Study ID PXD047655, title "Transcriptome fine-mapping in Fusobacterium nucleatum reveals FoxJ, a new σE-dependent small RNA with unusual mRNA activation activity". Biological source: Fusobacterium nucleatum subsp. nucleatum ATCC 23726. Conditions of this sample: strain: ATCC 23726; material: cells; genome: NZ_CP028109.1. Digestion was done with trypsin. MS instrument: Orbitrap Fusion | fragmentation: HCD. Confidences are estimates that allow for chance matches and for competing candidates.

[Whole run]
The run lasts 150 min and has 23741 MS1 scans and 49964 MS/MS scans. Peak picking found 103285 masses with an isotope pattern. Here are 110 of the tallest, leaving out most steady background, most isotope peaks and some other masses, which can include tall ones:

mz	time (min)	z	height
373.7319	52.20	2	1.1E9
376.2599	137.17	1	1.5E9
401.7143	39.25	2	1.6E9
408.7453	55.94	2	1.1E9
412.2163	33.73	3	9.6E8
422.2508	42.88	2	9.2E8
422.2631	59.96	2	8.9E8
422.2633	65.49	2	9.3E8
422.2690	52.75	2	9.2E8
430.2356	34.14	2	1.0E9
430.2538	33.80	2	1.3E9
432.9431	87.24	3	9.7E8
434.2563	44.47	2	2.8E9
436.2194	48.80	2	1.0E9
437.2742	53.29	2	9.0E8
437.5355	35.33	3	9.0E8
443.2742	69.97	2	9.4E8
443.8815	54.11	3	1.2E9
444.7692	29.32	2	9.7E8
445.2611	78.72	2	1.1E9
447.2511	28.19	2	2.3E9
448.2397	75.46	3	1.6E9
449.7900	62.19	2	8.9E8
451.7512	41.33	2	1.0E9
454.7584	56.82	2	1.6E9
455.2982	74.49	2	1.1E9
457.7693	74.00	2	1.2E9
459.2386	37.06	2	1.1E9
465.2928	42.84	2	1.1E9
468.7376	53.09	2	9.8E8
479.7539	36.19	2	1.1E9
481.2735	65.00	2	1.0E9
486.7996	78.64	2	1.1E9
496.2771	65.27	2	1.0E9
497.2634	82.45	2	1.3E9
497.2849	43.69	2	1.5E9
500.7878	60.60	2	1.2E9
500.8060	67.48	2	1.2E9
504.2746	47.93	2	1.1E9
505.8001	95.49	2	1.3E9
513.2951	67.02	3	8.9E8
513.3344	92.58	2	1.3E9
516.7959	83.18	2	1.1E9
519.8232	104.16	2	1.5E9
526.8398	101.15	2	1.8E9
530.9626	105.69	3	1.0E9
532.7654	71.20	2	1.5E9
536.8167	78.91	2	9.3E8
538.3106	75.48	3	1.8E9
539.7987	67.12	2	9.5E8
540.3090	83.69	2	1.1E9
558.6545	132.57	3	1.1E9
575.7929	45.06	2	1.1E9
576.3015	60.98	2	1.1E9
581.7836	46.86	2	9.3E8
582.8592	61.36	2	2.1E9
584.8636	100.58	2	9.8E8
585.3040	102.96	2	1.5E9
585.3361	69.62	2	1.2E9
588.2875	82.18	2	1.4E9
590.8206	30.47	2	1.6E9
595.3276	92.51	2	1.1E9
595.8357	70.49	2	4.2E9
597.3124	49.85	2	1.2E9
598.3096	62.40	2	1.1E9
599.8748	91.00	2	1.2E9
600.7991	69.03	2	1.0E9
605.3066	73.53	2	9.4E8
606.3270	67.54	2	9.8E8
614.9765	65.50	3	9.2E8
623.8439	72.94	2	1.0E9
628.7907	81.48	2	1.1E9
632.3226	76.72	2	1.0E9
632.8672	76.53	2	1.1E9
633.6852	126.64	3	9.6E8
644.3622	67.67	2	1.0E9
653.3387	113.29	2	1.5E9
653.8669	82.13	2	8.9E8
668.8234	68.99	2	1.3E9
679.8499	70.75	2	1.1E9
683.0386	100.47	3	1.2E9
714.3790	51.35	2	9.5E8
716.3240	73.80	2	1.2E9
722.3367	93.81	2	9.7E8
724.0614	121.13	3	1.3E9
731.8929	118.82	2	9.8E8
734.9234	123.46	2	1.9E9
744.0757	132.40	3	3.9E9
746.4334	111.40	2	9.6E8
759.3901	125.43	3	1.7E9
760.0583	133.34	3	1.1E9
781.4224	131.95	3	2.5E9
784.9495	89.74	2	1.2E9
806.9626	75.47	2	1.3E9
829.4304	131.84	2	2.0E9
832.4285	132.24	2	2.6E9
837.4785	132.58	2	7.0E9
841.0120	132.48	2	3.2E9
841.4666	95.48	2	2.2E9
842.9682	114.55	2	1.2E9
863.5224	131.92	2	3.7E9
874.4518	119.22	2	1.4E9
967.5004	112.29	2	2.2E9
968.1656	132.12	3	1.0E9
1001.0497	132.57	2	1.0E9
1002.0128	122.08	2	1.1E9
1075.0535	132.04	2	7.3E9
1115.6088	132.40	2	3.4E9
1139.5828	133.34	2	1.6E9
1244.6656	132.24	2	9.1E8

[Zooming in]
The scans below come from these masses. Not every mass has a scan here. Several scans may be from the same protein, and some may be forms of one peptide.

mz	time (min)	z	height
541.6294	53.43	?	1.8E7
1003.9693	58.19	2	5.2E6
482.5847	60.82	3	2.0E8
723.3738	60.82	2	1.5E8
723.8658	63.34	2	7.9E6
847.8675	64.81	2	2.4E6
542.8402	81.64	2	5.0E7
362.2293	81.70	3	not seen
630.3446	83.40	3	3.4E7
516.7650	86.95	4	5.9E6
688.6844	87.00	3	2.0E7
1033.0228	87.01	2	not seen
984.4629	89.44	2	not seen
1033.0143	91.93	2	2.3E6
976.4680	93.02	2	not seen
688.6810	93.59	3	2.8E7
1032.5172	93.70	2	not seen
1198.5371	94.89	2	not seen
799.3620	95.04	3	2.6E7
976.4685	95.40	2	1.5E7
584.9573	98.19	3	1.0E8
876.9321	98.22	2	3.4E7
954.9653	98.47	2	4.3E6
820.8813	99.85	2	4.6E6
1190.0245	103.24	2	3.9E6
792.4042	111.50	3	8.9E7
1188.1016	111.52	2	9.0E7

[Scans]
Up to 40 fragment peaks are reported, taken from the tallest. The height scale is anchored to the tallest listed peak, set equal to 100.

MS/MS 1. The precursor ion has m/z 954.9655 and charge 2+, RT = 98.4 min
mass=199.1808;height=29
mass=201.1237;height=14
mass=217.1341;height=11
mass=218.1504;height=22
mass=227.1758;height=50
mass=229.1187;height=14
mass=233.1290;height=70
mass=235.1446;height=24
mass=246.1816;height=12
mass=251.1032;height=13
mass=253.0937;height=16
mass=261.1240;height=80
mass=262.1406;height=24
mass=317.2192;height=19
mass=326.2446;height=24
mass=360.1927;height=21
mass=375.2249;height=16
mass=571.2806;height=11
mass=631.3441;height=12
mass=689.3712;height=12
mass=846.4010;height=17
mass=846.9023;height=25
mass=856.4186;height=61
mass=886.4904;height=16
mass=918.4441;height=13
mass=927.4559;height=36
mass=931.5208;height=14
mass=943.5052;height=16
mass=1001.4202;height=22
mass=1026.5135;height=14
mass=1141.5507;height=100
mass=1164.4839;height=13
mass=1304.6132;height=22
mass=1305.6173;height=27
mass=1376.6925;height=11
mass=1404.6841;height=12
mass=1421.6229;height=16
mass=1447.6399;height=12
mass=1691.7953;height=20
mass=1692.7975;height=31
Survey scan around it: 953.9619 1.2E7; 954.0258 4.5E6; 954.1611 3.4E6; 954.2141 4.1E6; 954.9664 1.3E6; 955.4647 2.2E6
Assigned peaks:
262.1406 → y2+
375.2249 → y3+
1001.4202 → b8+
1164.4839 → b9+
1376.6925 → y12-H2O+
1421.6229 → b12+
Best candidate: ENDRIEN(+0.98)EYVSALLDK
Probability correct: 40%
Other contenders: EN(+0.98)DRIENEYVSALLDK (35%)
Positional isomers that this scan does not fully resolve.

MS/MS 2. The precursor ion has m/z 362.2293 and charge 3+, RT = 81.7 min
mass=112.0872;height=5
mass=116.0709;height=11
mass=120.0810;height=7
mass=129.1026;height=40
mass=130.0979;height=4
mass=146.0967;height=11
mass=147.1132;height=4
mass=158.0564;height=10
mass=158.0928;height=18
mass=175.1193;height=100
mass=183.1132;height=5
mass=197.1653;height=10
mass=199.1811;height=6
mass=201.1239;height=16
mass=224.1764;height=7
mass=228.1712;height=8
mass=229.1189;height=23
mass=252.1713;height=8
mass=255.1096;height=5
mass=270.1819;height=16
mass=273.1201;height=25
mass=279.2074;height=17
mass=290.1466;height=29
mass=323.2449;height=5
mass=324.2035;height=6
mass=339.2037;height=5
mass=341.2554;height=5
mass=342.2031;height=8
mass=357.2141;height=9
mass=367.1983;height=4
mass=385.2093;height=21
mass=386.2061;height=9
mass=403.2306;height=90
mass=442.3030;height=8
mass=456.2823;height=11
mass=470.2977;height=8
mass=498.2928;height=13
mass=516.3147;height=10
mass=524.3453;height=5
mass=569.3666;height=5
Assigned peaks:
112.0872 → R-NH3 immonium
158.0928 → y1-NH3+
175.1193 → y1+
201.1239 → int ID-CO
228.1712 → b2+
229.1189 → int ID
273.1201 → y2-NH3+
290.1466 → y2+
323.2449 → b3-H2O+
341.2554 → b3+
342.2031 → int IDL
357.2141 → int KID
386.2061 → y3-NH3+
403.2306 → y3+
456.2823 → b4+
470.2977 → int KIDL
516.3147 → y4+
569.3666 → b5+
Best candidate: VKIDLILDR
Probability correct: 98%

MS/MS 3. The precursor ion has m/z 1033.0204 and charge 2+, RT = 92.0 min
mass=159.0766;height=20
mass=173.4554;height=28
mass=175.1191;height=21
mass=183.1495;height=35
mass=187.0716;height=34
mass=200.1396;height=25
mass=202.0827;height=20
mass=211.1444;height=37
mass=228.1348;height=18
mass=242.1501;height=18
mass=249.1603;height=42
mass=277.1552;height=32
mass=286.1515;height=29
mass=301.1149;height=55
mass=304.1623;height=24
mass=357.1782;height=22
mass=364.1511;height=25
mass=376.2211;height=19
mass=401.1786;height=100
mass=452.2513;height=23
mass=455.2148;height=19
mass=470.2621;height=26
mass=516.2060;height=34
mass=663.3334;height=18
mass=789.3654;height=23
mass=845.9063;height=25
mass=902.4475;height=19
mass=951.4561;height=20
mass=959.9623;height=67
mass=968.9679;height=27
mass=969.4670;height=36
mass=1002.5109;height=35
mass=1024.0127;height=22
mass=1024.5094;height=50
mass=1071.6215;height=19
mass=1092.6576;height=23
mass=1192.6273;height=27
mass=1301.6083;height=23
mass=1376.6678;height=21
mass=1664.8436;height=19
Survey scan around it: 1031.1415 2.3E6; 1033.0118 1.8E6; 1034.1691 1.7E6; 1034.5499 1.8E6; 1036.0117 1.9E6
Assigned peaks:
286.1515 → b2+
357.1782 → int IEN
401.1786 → b3+
516.2060 → b4+
789.3654 → b13++
845.9063 → b14++
902.4475 → b15++
951.4561 → b16-NH3++
959.9623 → b16++
1024.0127 → prec-H2O++
1024.5094 → prec-NH3++
1664.8436 → y14+
Best candidate: REN(+0.98)DRIENEYVSALLDK
Probability correct: 70%

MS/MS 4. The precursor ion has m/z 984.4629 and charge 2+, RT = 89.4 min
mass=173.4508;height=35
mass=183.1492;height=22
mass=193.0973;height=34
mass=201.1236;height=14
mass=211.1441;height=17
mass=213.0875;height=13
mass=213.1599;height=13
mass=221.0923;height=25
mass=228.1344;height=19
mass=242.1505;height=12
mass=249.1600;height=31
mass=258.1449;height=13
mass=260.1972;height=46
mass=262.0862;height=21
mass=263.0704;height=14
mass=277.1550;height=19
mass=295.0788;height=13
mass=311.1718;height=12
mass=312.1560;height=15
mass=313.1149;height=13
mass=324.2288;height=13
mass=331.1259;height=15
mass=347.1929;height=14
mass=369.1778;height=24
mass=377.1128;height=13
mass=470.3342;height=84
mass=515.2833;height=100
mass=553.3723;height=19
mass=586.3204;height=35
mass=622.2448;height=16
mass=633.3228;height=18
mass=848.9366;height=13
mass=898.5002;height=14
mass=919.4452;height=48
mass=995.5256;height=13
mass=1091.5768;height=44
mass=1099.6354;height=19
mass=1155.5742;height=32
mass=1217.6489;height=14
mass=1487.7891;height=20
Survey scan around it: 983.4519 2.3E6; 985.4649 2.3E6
Assigned peaks:
258.1449 → y2-H2O+
262.0862 → int M(+15.99)GG
295.0788 → b2+
311.1718 → int APAA
347.1929 → y3+
369.1778 → int PAAE
515.2833 → y5+
586.3204 → y6+
898.5002 → y9+
1217.6489 → y12+
Best candidate: M(+15.99)M(+15.99)GGNVETFAAQLAPAAEK
Probability correct: 90%

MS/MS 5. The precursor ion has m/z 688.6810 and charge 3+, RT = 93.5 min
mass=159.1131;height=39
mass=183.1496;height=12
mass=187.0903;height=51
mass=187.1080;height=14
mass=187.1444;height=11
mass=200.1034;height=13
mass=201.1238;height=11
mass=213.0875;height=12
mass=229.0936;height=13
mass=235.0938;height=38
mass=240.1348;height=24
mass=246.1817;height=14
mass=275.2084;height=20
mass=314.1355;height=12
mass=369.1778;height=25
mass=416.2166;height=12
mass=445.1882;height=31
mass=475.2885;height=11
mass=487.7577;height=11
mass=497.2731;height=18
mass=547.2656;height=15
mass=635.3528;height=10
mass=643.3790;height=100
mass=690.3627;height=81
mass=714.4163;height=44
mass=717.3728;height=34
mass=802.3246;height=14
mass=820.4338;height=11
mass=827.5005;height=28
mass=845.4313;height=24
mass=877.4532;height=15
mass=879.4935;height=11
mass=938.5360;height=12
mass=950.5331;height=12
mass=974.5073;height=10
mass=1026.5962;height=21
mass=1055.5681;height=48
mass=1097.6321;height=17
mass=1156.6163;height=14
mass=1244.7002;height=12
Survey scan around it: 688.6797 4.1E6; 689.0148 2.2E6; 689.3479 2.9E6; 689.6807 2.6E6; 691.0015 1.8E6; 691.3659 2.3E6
Assigned peaks:
229.0936 → int GGN
235.0938 → a2+
240.1348 → int APA
275.2084 → y2+
369.1778 → int PAAE
475.2885 → y4+
497.2731 → int PAAEK
643.3790 → y6+
714.4163 → y7+
802.3246 → b8-H2O+
827.5005 → y8+
938.5360 → y9-NH3+
1026.5962 → y10+
1097.6321 → y11+
1244.7002 → y12+
Best candidate: MMGGNVETFAAQLAPAAEKK
Probability correct: 90%

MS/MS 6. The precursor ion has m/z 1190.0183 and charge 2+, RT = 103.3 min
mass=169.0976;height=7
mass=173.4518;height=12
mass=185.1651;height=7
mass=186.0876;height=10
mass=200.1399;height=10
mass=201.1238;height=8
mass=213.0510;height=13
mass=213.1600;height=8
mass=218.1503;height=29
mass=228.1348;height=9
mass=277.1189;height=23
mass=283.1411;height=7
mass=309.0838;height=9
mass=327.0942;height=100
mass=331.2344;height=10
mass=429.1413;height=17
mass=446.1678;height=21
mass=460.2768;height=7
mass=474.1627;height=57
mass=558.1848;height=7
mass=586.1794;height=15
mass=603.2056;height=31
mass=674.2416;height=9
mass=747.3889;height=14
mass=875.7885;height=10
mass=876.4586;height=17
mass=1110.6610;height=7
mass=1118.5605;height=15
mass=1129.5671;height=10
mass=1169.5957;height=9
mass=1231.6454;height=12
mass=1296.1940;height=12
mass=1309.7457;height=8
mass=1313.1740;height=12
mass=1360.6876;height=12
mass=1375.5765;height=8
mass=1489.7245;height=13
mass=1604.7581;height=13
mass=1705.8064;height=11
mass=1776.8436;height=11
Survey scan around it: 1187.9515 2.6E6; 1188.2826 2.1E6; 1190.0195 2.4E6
Assigned peaks:
200.1399 → y2-H2O+
201.1238 → y2-NH3+
213.0510 → b2+
218.1503 → y2+
228.1348 → int LN
277.1189 → int FE
309.0838 → b3-H2O+
327.0942 → b3+
331.2344 → y3+
446.1678 → a4+
460.2768 → y4+
474.1627 → b4+
586.1794 → b5-NH3+
603.2056 → b5+
674.2416 → b6+
876.4586 → y7+
1118.5605 → y9+
1231.6454 → y10+
1360.6876 → y11+
1489.7245 → y12+
1604.7581 → y13+
1705.8064 → y14+
1776.8436 → y15+
Best candidate: DN(-17.03)NFEATDEELNQRMEEIAK
Probability correct: 60%
Other contenders: DNN(-17.03)FEATDEELNQRMEEIAK (15%)
Positional isomers that this scan does not fully resolve.

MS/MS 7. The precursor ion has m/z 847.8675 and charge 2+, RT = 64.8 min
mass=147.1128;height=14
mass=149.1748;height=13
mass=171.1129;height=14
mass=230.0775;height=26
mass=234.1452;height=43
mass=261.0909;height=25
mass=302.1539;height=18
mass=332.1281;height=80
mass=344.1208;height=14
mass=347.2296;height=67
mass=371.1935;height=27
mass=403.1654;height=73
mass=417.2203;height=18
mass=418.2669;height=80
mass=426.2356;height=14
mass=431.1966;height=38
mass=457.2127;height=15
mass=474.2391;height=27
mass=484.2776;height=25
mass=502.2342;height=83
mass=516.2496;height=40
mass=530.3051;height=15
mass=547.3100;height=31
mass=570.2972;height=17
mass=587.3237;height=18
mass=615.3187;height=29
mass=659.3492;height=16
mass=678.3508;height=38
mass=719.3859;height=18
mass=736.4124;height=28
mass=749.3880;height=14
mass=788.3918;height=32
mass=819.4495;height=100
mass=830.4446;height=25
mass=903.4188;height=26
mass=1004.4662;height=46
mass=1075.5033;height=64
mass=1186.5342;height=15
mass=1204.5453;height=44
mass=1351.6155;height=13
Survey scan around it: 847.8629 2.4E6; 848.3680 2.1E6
Assigned peaks:
230.0775 → b2+
344.1208 → b3+
417.2203 → y3+
530.3051 → y4+
659.3492 → y5+
788.3918 → y6+
903.4188 → y7+
1004.4662 → y8+
1075.5033 → y9+
1186.5342 → y10-H2O+
1204.5453 → y10+
1351.6155 → y11+
Best candidate: DNNFEATDEELNQR
Probability correct: 99%

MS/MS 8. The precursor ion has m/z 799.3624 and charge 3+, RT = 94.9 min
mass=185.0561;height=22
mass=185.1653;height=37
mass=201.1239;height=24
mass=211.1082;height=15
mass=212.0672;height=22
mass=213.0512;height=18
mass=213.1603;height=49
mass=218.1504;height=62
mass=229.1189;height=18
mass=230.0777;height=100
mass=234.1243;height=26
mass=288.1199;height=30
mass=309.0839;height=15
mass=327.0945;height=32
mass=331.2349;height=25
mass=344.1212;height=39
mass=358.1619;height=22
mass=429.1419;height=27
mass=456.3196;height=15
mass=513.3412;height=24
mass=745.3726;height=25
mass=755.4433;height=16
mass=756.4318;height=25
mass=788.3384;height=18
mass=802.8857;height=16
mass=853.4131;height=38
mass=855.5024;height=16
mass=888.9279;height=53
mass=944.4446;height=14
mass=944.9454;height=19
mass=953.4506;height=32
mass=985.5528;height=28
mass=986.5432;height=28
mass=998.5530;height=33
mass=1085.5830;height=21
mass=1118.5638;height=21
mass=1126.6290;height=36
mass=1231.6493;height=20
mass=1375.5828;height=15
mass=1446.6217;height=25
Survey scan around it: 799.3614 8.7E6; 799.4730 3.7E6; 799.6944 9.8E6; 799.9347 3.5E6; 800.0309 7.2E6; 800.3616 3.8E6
Against scan 7, this peptide measures about 701.34 Da heavier. The peaks in common include scan 7's b2+ and b3+. Moved by the same mass: that scan's y3+ to 1118.5638 (y9+ here), y4+ to 1231.6493 (y10+ here).
Assigned peaks:
201.1239 → y2-NH3+
212.0672 → b2-H2O+
213.0512 → b2-NH3+
218.1504 → y2+
230.0777 → b2+
288.1199 → int ATD
327.0945 → b3-NH3+
331.2349 → y3+
344.1212 → b3+
745.3726 → y12++
802.8857 → y13++
853.4131 → y14++
888.9279 → y15++
944.4446 → y16-H2O++
944.9454 → y16-H2O++ 13C
953.4506 → y16++
1118.5638 → y9+
1231.6493 → y10+
Best candidate: DNNFEATDEELNQRMEEIAK
Probability correct: 99%
Looks chimeric with: LVVSTIMVNQGPVLK/2 at m/z 799.47, with b2+ 213.1603, y4+ 456.3196, y5+ 513.3412, y7+ 755.4433, y9+ 985.5528

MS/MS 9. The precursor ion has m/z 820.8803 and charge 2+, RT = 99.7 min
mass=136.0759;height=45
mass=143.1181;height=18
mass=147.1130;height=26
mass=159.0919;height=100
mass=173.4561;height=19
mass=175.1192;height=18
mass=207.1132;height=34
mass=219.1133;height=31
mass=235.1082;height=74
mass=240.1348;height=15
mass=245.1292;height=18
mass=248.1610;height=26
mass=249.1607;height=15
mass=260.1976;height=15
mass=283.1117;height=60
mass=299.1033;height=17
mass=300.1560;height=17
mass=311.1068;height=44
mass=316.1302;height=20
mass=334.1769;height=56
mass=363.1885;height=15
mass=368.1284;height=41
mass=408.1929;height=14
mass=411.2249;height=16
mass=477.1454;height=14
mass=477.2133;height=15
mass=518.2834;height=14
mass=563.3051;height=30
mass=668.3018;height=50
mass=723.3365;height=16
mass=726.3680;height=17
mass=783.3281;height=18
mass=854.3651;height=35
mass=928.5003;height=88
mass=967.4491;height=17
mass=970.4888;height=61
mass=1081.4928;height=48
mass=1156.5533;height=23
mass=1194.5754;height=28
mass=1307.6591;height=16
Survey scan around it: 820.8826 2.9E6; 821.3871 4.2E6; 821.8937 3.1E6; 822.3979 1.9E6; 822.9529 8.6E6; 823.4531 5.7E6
Assigned peaks:
136.0759 → Y immonium
147.1130 → y1+
260.1976 → y2+
283.1117 → a2+
311.1068 → b2+
368.1284 → b3+
411.2249 → int PALE
518.2834 → y4+
928.5003 → y8+
Best candidate: M(+15.99)YGMDVPALEEELK
Probability correct: 90%
Looks chimeric with: GIWEGEPFYSIDTK/2 at m/z 821.39, with y2+ 248.1610, y3+ 363.1885, y5+ 563.3051, y6+ 726.3680, y8+ 970.4888, y10+ 1156.5533

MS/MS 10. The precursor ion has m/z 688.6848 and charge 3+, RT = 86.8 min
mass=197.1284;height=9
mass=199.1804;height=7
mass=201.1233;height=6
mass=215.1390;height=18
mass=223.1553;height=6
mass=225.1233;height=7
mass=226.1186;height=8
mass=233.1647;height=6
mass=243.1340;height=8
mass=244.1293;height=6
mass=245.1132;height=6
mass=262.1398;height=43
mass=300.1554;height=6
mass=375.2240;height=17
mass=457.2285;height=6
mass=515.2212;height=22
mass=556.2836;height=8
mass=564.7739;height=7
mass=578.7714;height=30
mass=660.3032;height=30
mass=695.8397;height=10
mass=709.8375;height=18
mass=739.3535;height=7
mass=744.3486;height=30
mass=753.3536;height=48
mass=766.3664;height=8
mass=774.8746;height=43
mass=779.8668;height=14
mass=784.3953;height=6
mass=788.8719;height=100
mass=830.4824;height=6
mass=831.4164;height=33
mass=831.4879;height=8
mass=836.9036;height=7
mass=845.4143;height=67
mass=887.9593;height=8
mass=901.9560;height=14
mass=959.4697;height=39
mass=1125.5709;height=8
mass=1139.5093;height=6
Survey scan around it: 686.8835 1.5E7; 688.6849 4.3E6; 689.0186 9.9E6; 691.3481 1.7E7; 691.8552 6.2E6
Assigned peaks:
215.1390 → int IE-CO
225.1233 → int IE-H2O
243.1340 → int IE
244.1293 → y2-H2O+
245.1132 → y2-NH3+
262.1398 → y2+
375.2240 → y3+
457.2285 → b7++
515.2212 → b4+
578.7714 → b9++
660.3032 → b10++
709.8375 → b11++
744.3486 → b12-H2O++
753.3536 → b12++
779.8668 → b13-H2O++
788.8719 → b13++
836.9036 → b14-NH3++
845.4143 → b14++
901.9560 → b15++
959.4697 → b16++
1139.5093 → b9-NH3+
Best candidate: RENDRIENEYVSALLDK
Probability correct: 99%

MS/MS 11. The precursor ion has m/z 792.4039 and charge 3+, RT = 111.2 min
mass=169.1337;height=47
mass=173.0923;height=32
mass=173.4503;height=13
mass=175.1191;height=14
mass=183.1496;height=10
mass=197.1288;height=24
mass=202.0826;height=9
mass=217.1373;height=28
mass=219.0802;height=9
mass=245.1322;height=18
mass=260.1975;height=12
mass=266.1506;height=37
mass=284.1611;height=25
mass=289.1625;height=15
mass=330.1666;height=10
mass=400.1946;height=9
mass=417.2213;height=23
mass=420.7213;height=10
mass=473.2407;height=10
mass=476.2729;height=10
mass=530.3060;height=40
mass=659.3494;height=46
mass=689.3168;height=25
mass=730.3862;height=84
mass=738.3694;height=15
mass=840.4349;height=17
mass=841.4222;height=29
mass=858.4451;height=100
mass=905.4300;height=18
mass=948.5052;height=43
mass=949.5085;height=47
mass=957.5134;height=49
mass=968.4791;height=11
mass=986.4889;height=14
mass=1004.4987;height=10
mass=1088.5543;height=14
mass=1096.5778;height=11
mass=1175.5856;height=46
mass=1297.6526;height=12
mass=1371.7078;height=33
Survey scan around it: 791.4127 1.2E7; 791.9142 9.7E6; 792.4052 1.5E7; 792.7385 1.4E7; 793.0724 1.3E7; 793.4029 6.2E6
Assigned peaks:
169.1337 → int VP-CO
175.1191 → y1+
197.1288 → int VP
217.1373 → a2+
219.0802 → int SM
245.1322 → b2+
266.1506 → int PVS-H2O
284.1611 → int PVS
289.1625 → y2+
330.1666 → int TID
400.1946 → y3-NH3+
417.2213 → y3+
420.7213 → y7-H2O++
530.3060 → y4+
659.3494 → y5+
730.3862 → y6+
840.4349 → y7-H2O+
841.4222 → y7-NH3+
858.4451 → y7+
905.4300 → b8+
957.5134 → y8+
986.4889 → b9-H2O+
1004.4987 → b9+
1088.5543 → y9+
1175.5856 → y10+
1371.7078 → y12+
Best candidate: LMETTTIDVPVSMVQAEIQNR
Probability correct: 99%

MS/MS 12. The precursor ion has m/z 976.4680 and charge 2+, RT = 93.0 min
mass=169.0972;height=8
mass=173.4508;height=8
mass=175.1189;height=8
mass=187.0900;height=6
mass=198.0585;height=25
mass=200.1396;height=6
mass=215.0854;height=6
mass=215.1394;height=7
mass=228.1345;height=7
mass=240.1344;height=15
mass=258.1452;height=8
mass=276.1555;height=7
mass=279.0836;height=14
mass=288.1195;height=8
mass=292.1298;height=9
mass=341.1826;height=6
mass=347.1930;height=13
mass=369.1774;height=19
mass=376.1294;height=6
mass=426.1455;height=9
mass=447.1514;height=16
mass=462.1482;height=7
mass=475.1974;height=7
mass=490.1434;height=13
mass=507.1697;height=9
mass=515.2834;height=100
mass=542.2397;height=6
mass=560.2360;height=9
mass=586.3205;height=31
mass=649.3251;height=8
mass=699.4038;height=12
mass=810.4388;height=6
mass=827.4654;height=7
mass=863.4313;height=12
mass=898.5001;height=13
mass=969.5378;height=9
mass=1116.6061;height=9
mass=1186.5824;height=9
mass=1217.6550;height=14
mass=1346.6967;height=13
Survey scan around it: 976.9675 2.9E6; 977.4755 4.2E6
Against scan 4, this peptide measures about 15.99 Da lighter. The peaks in common include that scan's y3+, y5+, y6+, y9+ and y12+. Shifted by that mass: that scan's b2+ to 279.0836.
Assigned peaks:
169.0972 → int AP
215.0854 → b2-CH4SO+
240.1344 → int APA
258.1452 → y2-H2O+
276.1555 → y2+
279.0836 → b2+
347.1930 → y3+
369.1774 → int PAAE
376.1294 → int M(+15.99)GGN
490.1434 → b5-NH3+
507.1697 → b5+
515.2834 → y5+
542.2397 → b6-CH4SO+
586.3205 → y6+
699.4038 → y7+
810.4388 → y8-NH3+
827.4654 → y8+
898.5001 → y9+
969.5378 → y10+
1116.6061 → y11+
1217.6550 → y12+
1346.6967 → y13+
Best candidate: MM(+15.99)GGNVETFAAQLAPAAEK
Probability correct: 60%
Other contenders: M(+15.99)MGGNVETFAAQLAPAAEK (35%)
Positional isomers that this scan does not fully resolve.

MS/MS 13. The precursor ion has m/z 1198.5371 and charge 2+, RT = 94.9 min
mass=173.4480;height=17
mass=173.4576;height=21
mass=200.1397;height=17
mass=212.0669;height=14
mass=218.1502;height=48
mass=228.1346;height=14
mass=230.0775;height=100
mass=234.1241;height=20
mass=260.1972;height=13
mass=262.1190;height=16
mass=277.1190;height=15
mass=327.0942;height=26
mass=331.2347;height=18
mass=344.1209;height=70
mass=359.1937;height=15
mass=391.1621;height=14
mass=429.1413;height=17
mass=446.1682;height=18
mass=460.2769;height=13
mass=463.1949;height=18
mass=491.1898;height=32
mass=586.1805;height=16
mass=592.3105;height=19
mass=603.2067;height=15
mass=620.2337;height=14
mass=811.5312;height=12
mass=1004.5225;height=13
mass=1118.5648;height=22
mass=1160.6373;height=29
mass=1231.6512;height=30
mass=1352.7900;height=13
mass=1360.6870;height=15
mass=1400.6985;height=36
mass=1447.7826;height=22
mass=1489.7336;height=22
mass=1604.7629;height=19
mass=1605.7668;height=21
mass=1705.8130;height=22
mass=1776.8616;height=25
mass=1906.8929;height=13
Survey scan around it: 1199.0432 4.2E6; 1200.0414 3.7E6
Same neutral mass as scan 8, at another charge and at about the same time. Shared peaks include that scan's b2+, b3+, y2+, y3+, y9+ and y10+.
Assigned peaks:
200.1397 → y2-H2O+
212.0669 → b2-H2O+
218.1502 → y2+
228.1346 → int LN
230.0775 → b2+
234.1241 → int NF-CO
262.1190 → int NF
277.1190 → int FE
327.0942 → b3-NH3+
331.2347 → y3+
344.1209 → b3+
391.1621 → int NFE
460.2769 → y4+
463.1949 → a4+
491.1898 → b4+
603.2067 → b5-NH3+
620.2337 → b5+
1004.5225 → y8+
1118.5648 → y9+
1231.6512 → y10+
1360.6870 → y11+
1489.7336 → y12+
1604.7629 → y13+
1605.7668 → y13+ 13C
1705.8130 → y14+
1776.8616 → y15+
Best candidate: DNNFEATDEELNQRMEEIAK
Probability correct: 99%

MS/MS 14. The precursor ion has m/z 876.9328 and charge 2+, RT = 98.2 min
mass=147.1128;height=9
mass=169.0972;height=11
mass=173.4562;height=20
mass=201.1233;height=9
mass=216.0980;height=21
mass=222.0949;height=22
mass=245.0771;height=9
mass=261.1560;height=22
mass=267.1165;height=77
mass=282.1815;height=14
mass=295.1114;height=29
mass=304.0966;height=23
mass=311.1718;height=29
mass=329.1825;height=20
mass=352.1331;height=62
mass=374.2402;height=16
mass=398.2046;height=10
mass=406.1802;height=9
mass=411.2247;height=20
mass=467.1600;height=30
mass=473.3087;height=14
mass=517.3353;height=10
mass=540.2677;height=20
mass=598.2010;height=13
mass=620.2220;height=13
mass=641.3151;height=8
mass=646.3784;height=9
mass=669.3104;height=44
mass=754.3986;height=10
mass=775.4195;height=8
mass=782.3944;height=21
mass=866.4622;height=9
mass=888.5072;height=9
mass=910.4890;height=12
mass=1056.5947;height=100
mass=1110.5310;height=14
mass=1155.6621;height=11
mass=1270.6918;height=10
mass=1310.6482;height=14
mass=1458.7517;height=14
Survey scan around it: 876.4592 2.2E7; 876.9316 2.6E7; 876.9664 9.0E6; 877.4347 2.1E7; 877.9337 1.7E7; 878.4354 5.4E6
Assigned peaks:
147.1128 → y1+
169.0972 → int PA
267.1165 → a2+
282.1815 → int PAL
295.1114 → b2+
304.0966 → int GMD
352.1331 → b3+
411.2247 → int PALE
467.1600 → int YGMD
517.3353 → y4+
540.2677 → int PALEE
598.2010 → b5+
646.3784 → y5+
669.3104 → int PALEEE
775.4195 → y6+
888.5072 → y7+
1056.5947 → y9+
1155.6621 → y10+
1270.6918 → y11+
1458.7517 → y13+
Best candidate: MYGMDVPALEEELKK
Probability correct: 99%
Looks chimeric with: ISQLSIDEYTEVLNK/2 at m/z 876.46, with b2+ 201.1233, y2+ 261.1560, b3+ 329.1825, y3+ 374.2402, y4+ 473.3087, y7+ 866.4622, y9+ 1110.5310, y11+ 1310.6482

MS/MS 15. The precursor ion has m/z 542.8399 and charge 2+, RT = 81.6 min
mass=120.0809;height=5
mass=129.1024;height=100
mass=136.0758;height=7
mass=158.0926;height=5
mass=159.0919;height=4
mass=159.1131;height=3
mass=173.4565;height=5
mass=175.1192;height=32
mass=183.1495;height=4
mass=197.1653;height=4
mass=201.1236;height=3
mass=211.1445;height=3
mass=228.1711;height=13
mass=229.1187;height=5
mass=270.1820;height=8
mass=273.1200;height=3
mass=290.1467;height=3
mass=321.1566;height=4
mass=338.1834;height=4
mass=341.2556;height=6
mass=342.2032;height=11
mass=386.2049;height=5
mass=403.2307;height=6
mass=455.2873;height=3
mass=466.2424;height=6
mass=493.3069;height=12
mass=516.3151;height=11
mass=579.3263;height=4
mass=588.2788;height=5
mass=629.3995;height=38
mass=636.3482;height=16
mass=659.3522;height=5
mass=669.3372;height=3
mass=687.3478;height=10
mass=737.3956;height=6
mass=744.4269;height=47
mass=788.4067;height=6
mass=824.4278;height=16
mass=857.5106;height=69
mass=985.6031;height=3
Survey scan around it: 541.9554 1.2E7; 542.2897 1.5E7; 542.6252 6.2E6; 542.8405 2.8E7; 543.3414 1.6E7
The same neutral mass as scan 2, at another charge and at about the same time. The peaks in common include scan 2's b2+, b3+, y1+, y2+, y3+ and y4+.
Assigned peaks:
158.0926 → y1-NH3+
175.1192 → y1+
201.1236 → int ID-CO
211.1445 → b2-NH3+
228.1711 → b2+
229.1187 → int ID
273.1200 → y2-NH3+
290.1467 → y2+
341.2556 → b3+
342.2032 → int IDL
386.2049 → y3-NH3+
403.2307 → y3+
455.2873 → int IDLI
493.3069 → y8++
516.3151 → y4+
629.3995 → y5+
744.4269 → y6+
857.5106 → y7+
985.6031 → y8+
Best candidate: VKIDLILDR
Probability correct: 99%
Looks chimeric with: KWADSVISTGLQYR/3 at m/z 541.95, with y2+ 338.1834, y3+ 466.2424, y4+ 579.3263, b5+ 588.2788, y5+ 636.3482, b6+ 687.3478, y6+ 737.3956, y7+ 824.4278

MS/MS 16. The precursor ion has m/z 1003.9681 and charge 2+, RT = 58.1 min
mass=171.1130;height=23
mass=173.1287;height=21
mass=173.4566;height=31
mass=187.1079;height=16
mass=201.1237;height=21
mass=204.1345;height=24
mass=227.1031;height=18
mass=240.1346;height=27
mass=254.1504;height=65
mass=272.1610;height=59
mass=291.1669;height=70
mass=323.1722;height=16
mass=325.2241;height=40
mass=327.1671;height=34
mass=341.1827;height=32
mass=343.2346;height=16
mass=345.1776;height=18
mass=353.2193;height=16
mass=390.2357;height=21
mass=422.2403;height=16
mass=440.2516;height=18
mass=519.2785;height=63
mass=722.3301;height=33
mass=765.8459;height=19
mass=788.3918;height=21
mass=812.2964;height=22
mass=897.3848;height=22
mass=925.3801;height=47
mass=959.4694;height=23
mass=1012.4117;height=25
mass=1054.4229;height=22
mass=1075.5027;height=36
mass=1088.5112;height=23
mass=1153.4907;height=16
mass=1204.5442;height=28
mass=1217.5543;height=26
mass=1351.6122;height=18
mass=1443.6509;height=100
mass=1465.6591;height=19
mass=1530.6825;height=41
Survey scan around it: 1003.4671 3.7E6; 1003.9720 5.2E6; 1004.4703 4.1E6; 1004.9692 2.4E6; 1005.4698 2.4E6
Relative to scan 7, the neutral mass is about 312.20 Da heavier. The peaks in common include scan 7's y6+, y9+, y10+ and y11+.
Assigned peaks:
788.3918 → y6+
1075.5027 → y9+
1204.5442 → y10+
1351.6122 → y11+
1465.6591 → y12+
Best candidate: IAKDNNFEATDEELNQR
Probability correct: 90%

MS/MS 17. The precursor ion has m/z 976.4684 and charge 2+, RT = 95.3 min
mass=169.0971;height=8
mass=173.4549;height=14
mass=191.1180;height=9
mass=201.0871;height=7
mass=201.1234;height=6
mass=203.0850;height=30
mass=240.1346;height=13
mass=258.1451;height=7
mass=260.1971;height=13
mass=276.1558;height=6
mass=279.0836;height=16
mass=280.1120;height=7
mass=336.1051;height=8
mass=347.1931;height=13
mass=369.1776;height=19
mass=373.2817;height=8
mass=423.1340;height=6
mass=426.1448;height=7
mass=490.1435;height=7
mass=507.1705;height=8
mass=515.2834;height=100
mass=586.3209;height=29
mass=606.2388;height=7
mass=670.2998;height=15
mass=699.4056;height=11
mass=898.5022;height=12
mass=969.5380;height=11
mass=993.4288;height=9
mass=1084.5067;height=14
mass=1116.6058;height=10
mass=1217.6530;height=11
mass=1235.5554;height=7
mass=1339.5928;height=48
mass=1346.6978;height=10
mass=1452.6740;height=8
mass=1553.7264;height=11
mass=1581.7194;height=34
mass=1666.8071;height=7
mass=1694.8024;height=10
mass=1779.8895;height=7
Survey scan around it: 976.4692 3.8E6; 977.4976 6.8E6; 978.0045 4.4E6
Relative to scan 4, this peptide measures about 15.99 Da lighter. Shared peaks include that scan's y3+, y5+, y6+, y9+ and y12+. Moved by the same mass: scan 4's b2+ to 279.0836.
Assigned peaks:
169.0971 → int AP
201.0871 → int AE
240.1346 → int APA
258.1451 → y2-H2O+
276.1558 → y2+
279.0836 → b2+
336.1051 → b3+
347.1931 → y3+
369.1776 → int PAAE
490.1435 → b5-NH3+
507.1705 → b5+
515.2834 → y5+
586.3209 → y6+
606.2388 → b6+
699.4056 → y7+
898.5022 → y9+
969.5380 → y10+
1116.6058 → y11+
1217.6530 → y12+
1346.6978 → y13+
Best candidate: MM(+15.99)GGNVETFAAQLAPAAEK
Probability correct: 50%
Other contenders: M(+15.99)MGGNVETFAAQLAPAAEK (50%)
Positional isomers that this scan does not fully resolve.

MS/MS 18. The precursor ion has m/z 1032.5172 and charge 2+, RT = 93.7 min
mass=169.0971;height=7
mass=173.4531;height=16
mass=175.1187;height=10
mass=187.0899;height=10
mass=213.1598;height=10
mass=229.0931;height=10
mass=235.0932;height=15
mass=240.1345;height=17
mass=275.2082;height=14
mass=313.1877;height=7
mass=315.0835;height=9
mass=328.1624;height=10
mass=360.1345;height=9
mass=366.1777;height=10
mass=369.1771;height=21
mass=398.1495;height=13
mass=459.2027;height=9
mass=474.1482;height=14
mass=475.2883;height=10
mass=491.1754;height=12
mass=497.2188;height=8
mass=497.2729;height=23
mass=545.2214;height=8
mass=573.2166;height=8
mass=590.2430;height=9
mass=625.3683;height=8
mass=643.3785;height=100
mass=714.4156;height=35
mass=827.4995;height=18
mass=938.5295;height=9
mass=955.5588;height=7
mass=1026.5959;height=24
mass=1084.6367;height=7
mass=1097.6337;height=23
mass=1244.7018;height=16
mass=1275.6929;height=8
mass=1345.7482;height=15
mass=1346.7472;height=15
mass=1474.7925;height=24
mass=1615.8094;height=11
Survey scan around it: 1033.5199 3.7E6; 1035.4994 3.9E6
Same neutral mass as scan 5, in a different charge state and at about the same time. Recurring here: scan 5's y2+, y4+, y6+, y7+, y8+, y10+, y11+ and y12+.
Assigned peaks:
169.0971 → int AP
229.0931 → int GGN
235.0932 → a2+
240.1345 → int APA
275.2082 → y2+
313.1877 → int AQL
328.1624 → int GGNV
360.1345 → int MGGN
369.1771 → int PAAE
474.1482 → b5-NH3+
475.2883 → y4+
491.1754 → b5+
497.2729 → int PAAEK
573.2166 → b6-NH3+
590.2430 → b6+
625.3683 → y6-H2O+
643.3785 → y6+
714.4156 → y7+
827.4995 → y8+
938.5295 → y9-NH3+
955.5588 → y9+
1026.5959 → y10+
1097.6337 → y11+
1244.7018 → y12+
1345.7482 → y13+
1346.7472 → y13+ 13C
1474.7925 → y14+
Best candidate: MMGGNVETFAAQLAPAAEKK
Probability correct: 99%

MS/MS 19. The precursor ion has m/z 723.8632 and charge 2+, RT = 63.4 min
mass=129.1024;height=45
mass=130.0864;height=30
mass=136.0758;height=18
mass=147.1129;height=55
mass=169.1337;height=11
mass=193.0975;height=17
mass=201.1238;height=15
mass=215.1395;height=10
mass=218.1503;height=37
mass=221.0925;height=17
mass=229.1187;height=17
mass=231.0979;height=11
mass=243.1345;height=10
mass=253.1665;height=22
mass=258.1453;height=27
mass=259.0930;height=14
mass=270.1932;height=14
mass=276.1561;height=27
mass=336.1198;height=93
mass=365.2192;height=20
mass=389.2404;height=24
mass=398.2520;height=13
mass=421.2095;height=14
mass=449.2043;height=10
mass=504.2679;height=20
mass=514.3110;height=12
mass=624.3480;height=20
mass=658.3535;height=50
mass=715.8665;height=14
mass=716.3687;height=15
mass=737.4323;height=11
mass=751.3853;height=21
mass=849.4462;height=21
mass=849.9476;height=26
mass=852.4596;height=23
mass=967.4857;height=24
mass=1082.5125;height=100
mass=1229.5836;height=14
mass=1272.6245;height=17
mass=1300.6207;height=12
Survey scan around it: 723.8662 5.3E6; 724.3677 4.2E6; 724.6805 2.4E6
Assigned peaks:
129.1024 → y1-H2O+
130.0864 → y1-NH3+
147.1129 → y1+
201.1238 → y2-NH3+
215.1395 → int EL-CO
218.1503 → y2+
229.1187 → int LN(+0.98)
243.1345 → int EL
253.1665 → b2-NH3+
270.1932 → b2+
365.2192 → y3+
398.2520 → b3+
624.3480 → b5+
737.4323 → b6+
852.4596 → b7+
967.4857 → b8+
1082.5125 → b9+
1229.5836 → b10+
1272.6245 → a11+
1300.6207 → b11+
Best candidate: LRQPELN(+0.98)DDFAK
Probability correct: 99%

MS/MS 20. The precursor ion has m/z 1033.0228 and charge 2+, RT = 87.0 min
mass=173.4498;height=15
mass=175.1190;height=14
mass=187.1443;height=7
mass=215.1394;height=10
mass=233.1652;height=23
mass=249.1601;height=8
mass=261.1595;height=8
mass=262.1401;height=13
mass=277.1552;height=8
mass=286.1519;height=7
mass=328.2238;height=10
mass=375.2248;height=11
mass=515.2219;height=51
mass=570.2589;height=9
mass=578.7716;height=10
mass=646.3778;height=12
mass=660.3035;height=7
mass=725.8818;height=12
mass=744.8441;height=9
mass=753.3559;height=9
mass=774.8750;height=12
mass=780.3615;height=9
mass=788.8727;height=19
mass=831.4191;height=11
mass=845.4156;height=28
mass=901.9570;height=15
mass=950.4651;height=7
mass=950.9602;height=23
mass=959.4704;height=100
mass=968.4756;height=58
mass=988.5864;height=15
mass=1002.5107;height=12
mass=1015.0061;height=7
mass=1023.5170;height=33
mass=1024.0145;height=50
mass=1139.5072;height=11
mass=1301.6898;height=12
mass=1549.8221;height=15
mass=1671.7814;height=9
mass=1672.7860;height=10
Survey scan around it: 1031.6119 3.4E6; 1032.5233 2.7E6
Assigned peaks:
262.1401 → y2+
286.1519 → b2+
375.2248 → y3+
515.2219 → b4+
570.2589 → b9-NH3++
578.7716 → b9++
646.3778 → y6+
660.3035 → b10++
744.8441 → b12-NH3++
753.3559 → b12++
780.3615 → b13-NH3++
788.8727 → b13++
845.4156 → b14++
901.9570 → b15++
950.4651 → b16-H2O++
950.9602 → b16-NH3++
959.4704 → b16++
1023.5170 → prec-H2O++
1024.0145 → prec-NH3++
1139.5072 → b9-NH3+
1549.8221 → y13+
1672.7860 → b14-NH3+
Best candidate: RENDRIENEYVSALLDK as its M+1 isotope
Probability correct: 99%

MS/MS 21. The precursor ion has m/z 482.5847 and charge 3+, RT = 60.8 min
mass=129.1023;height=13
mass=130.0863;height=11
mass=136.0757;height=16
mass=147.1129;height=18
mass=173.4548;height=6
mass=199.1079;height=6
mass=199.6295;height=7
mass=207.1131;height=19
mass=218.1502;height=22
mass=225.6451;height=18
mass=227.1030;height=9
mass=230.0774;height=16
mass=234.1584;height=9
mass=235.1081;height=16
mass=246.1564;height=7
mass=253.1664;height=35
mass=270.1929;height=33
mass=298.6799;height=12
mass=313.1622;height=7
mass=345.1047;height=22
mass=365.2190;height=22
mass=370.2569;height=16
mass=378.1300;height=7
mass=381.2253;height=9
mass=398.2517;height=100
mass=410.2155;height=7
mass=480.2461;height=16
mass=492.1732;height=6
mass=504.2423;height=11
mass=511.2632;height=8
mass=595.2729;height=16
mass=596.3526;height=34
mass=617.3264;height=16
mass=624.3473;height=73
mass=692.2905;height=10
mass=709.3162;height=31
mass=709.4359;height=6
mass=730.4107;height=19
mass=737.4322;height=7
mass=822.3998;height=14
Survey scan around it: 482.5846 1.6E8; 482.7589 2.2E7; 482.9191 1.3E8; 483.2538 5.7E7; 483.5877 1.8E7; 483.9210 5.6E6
Against scan 19, the neutral mass is about 0.98 Da lighter. Recurring here: that scan's b2+, b3+, b5+, b6+, y1+, y2+ and y3+.
Assigned peaks:
129.1023 → y1-H2O+
130.0863 → y1-NH3+
147.1129 → y1+
199.1079 → int PE-CO
199.6295 → b3++
218.1502 → y2+
227.1030 → int PE
230.0774 → int ND
253.1664 → b2-NH3+
270.1929 → b2+
345.1047 → int NDD
365.2190 → y3+
370.2569 → a3+
378.1300 → int DDF
381.2253 → b3-NH3+
398.2517 → b3+
480.2461 → y4+
492.1732 → int NDDF
511.2632 → int RQPE
595.2729 → y5+
596.3526 → a5+
624.3473 → b5+
692.2905 → y6-NH3+
709.3162 → y6+
709.4359 → a6+
737.4322 → b6+
822.3998 → y7+
Best candidate: LRQPELNDDFAK
Probability correct: 99%

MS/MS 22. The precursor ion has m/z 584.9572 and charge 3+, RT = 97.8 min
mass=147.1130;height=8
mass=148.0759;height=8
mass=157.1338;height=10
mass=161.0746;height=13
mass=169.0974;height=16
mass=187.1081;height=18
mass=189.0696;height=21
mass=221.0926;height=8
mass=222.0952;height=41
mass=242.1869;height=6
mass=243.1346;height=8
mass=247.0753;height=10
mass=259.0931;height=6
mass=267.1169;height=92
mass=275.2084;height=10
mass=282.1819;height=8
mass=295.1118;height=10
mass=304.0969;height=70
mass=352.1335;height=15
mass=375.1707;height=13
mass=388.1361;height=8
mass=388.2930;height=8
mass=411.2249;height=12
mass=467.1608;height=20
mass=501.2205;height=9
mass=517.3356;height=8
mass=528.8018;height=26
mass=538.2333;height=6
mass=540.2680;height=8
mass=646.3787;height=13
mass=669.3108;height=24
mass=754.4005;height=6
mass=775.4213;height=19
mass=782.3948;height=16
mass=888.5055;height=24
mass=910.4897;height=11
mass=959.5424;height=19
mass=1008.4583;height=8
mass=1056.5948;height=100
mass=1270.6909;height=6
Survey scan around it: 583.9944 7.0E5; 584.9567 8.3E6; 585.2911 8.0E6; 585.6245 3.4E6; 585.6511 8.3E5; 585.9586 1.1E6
The same neutral mass as scan 14, in a different charge state and at about the same time. Recurring here: that scan's b3+, y1+, y4+, y5+, y6+, y7+, y9+ and y11+.
Assigned peaks:
147.1130 → y1+
161.0746 → int GM-CO
169.0974 → int PA
189.0696 → int GM
221.0926 → int YG
242.1869 → int LK
243.1346 → int LE
247.0753 → int MD
259.0931 → int EE
267.1169 → a2+
275.2084 → y2+
282.1819 → int PAL
295.1118 → b2+
304.0969 → int GMD
352.1335 → b3+
388.1361 → int EEE
388.2930 → y3+
411.2249 → int PALE
467.1608 → int YGMD
501.2205 → int LEEE
517.3356 → y4+
528.8018 → y9++
540.2680 → int PALEE
646.3787 → y5+
669.3108 → int PALEEE
775.4213 → y6+
888.5055 → y7+
959.5424 → y8+
1056.5948 → y9+
1270.6909 → y11+
Best candidate: MYGMDVPALEEELKK
Probability correct: 99%

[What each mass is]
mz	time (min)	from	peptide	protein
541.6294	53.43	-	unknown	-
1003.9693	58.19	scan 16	IAKDNNFEATDEELNQR	tig
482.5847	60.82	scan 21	LRQPELNDDFAK	tig
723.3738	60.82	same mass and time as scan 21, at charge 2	LRQPELNDDFAK	tig
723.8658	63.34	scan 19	LRQPELN(+0.98)DDFAK	tig
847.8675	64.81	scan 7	DNNFEATDEELNQR	tig
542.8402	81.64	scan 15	VKIDLILDR	tig
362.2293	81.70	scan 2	VKIDLILDR	tig
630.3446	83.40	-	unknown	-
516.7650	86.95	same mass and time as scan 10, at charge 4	RENDRIENEYVSALLDK	tig
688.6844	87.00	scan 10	RENDRIENEYVSALLDK	tig
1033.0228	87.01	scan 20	RENDRIENEYVSALLDK as its M+1 isotope	tig
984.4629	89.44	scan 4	M(+15.99)M(+15.99)GGNVETFAAQLAPAAEK	tig
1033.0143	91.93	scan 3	REN(+0.98)DRIENEYVSALLDK (uncertain)	tig, if the peptide is right
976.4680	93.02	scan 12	MM(+15.99)GGNVETFAAQLAPAAEK (site uncertain)	tig
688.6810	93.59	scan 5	MMGGNVETFAAQLAPAAEKK	tig
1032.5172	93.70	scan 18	MMGGNVETFAAQLAPAAEKK	tig
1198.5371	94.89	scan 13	DNNFEATDEELNQRMEEIAK	tig
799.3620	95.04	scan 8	DNNFEATDEELNQRMEEIAK	tig
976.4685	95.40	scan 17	MM(+15.99)GGNVETFAAQLAPAAEK (site uncertain)	tig
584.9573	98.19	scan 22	MYGMDVPALEEELKK	tig
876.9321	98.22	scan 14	MYGMDVPALEEELKK	tig
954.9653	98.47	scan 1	ENDRIEN(+0.98)EYVSALLDK (only a guess)	tig, if the peptide is right
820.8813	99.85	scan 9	M(+15.99)YGMDVPALEEELK	tig
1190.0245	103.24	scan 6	DN(-17.03)NFEATDEELNQRMEEIAK (uncertain)	tig, if the peptide is right
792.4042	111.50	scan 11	LMETTTIDVPVSMVQAEIQNR	tig
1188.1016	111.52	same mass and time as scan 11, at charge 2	LMETTTIDVPVSMVQAEIQNR	tig

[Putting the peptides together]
- Scans 2, 4, 5, 7, 8, 9, 10, 11, 12, 13, 14, 15, 16, 17, 18, 19, 20, 21 and 22: 11 peptides of Trigger factor (tig, Q8R5Z2). These scans cover residues 244-255, 276-313 and 334-400 of its 429 residues. Scans 1, 3 and 6 may belong here too.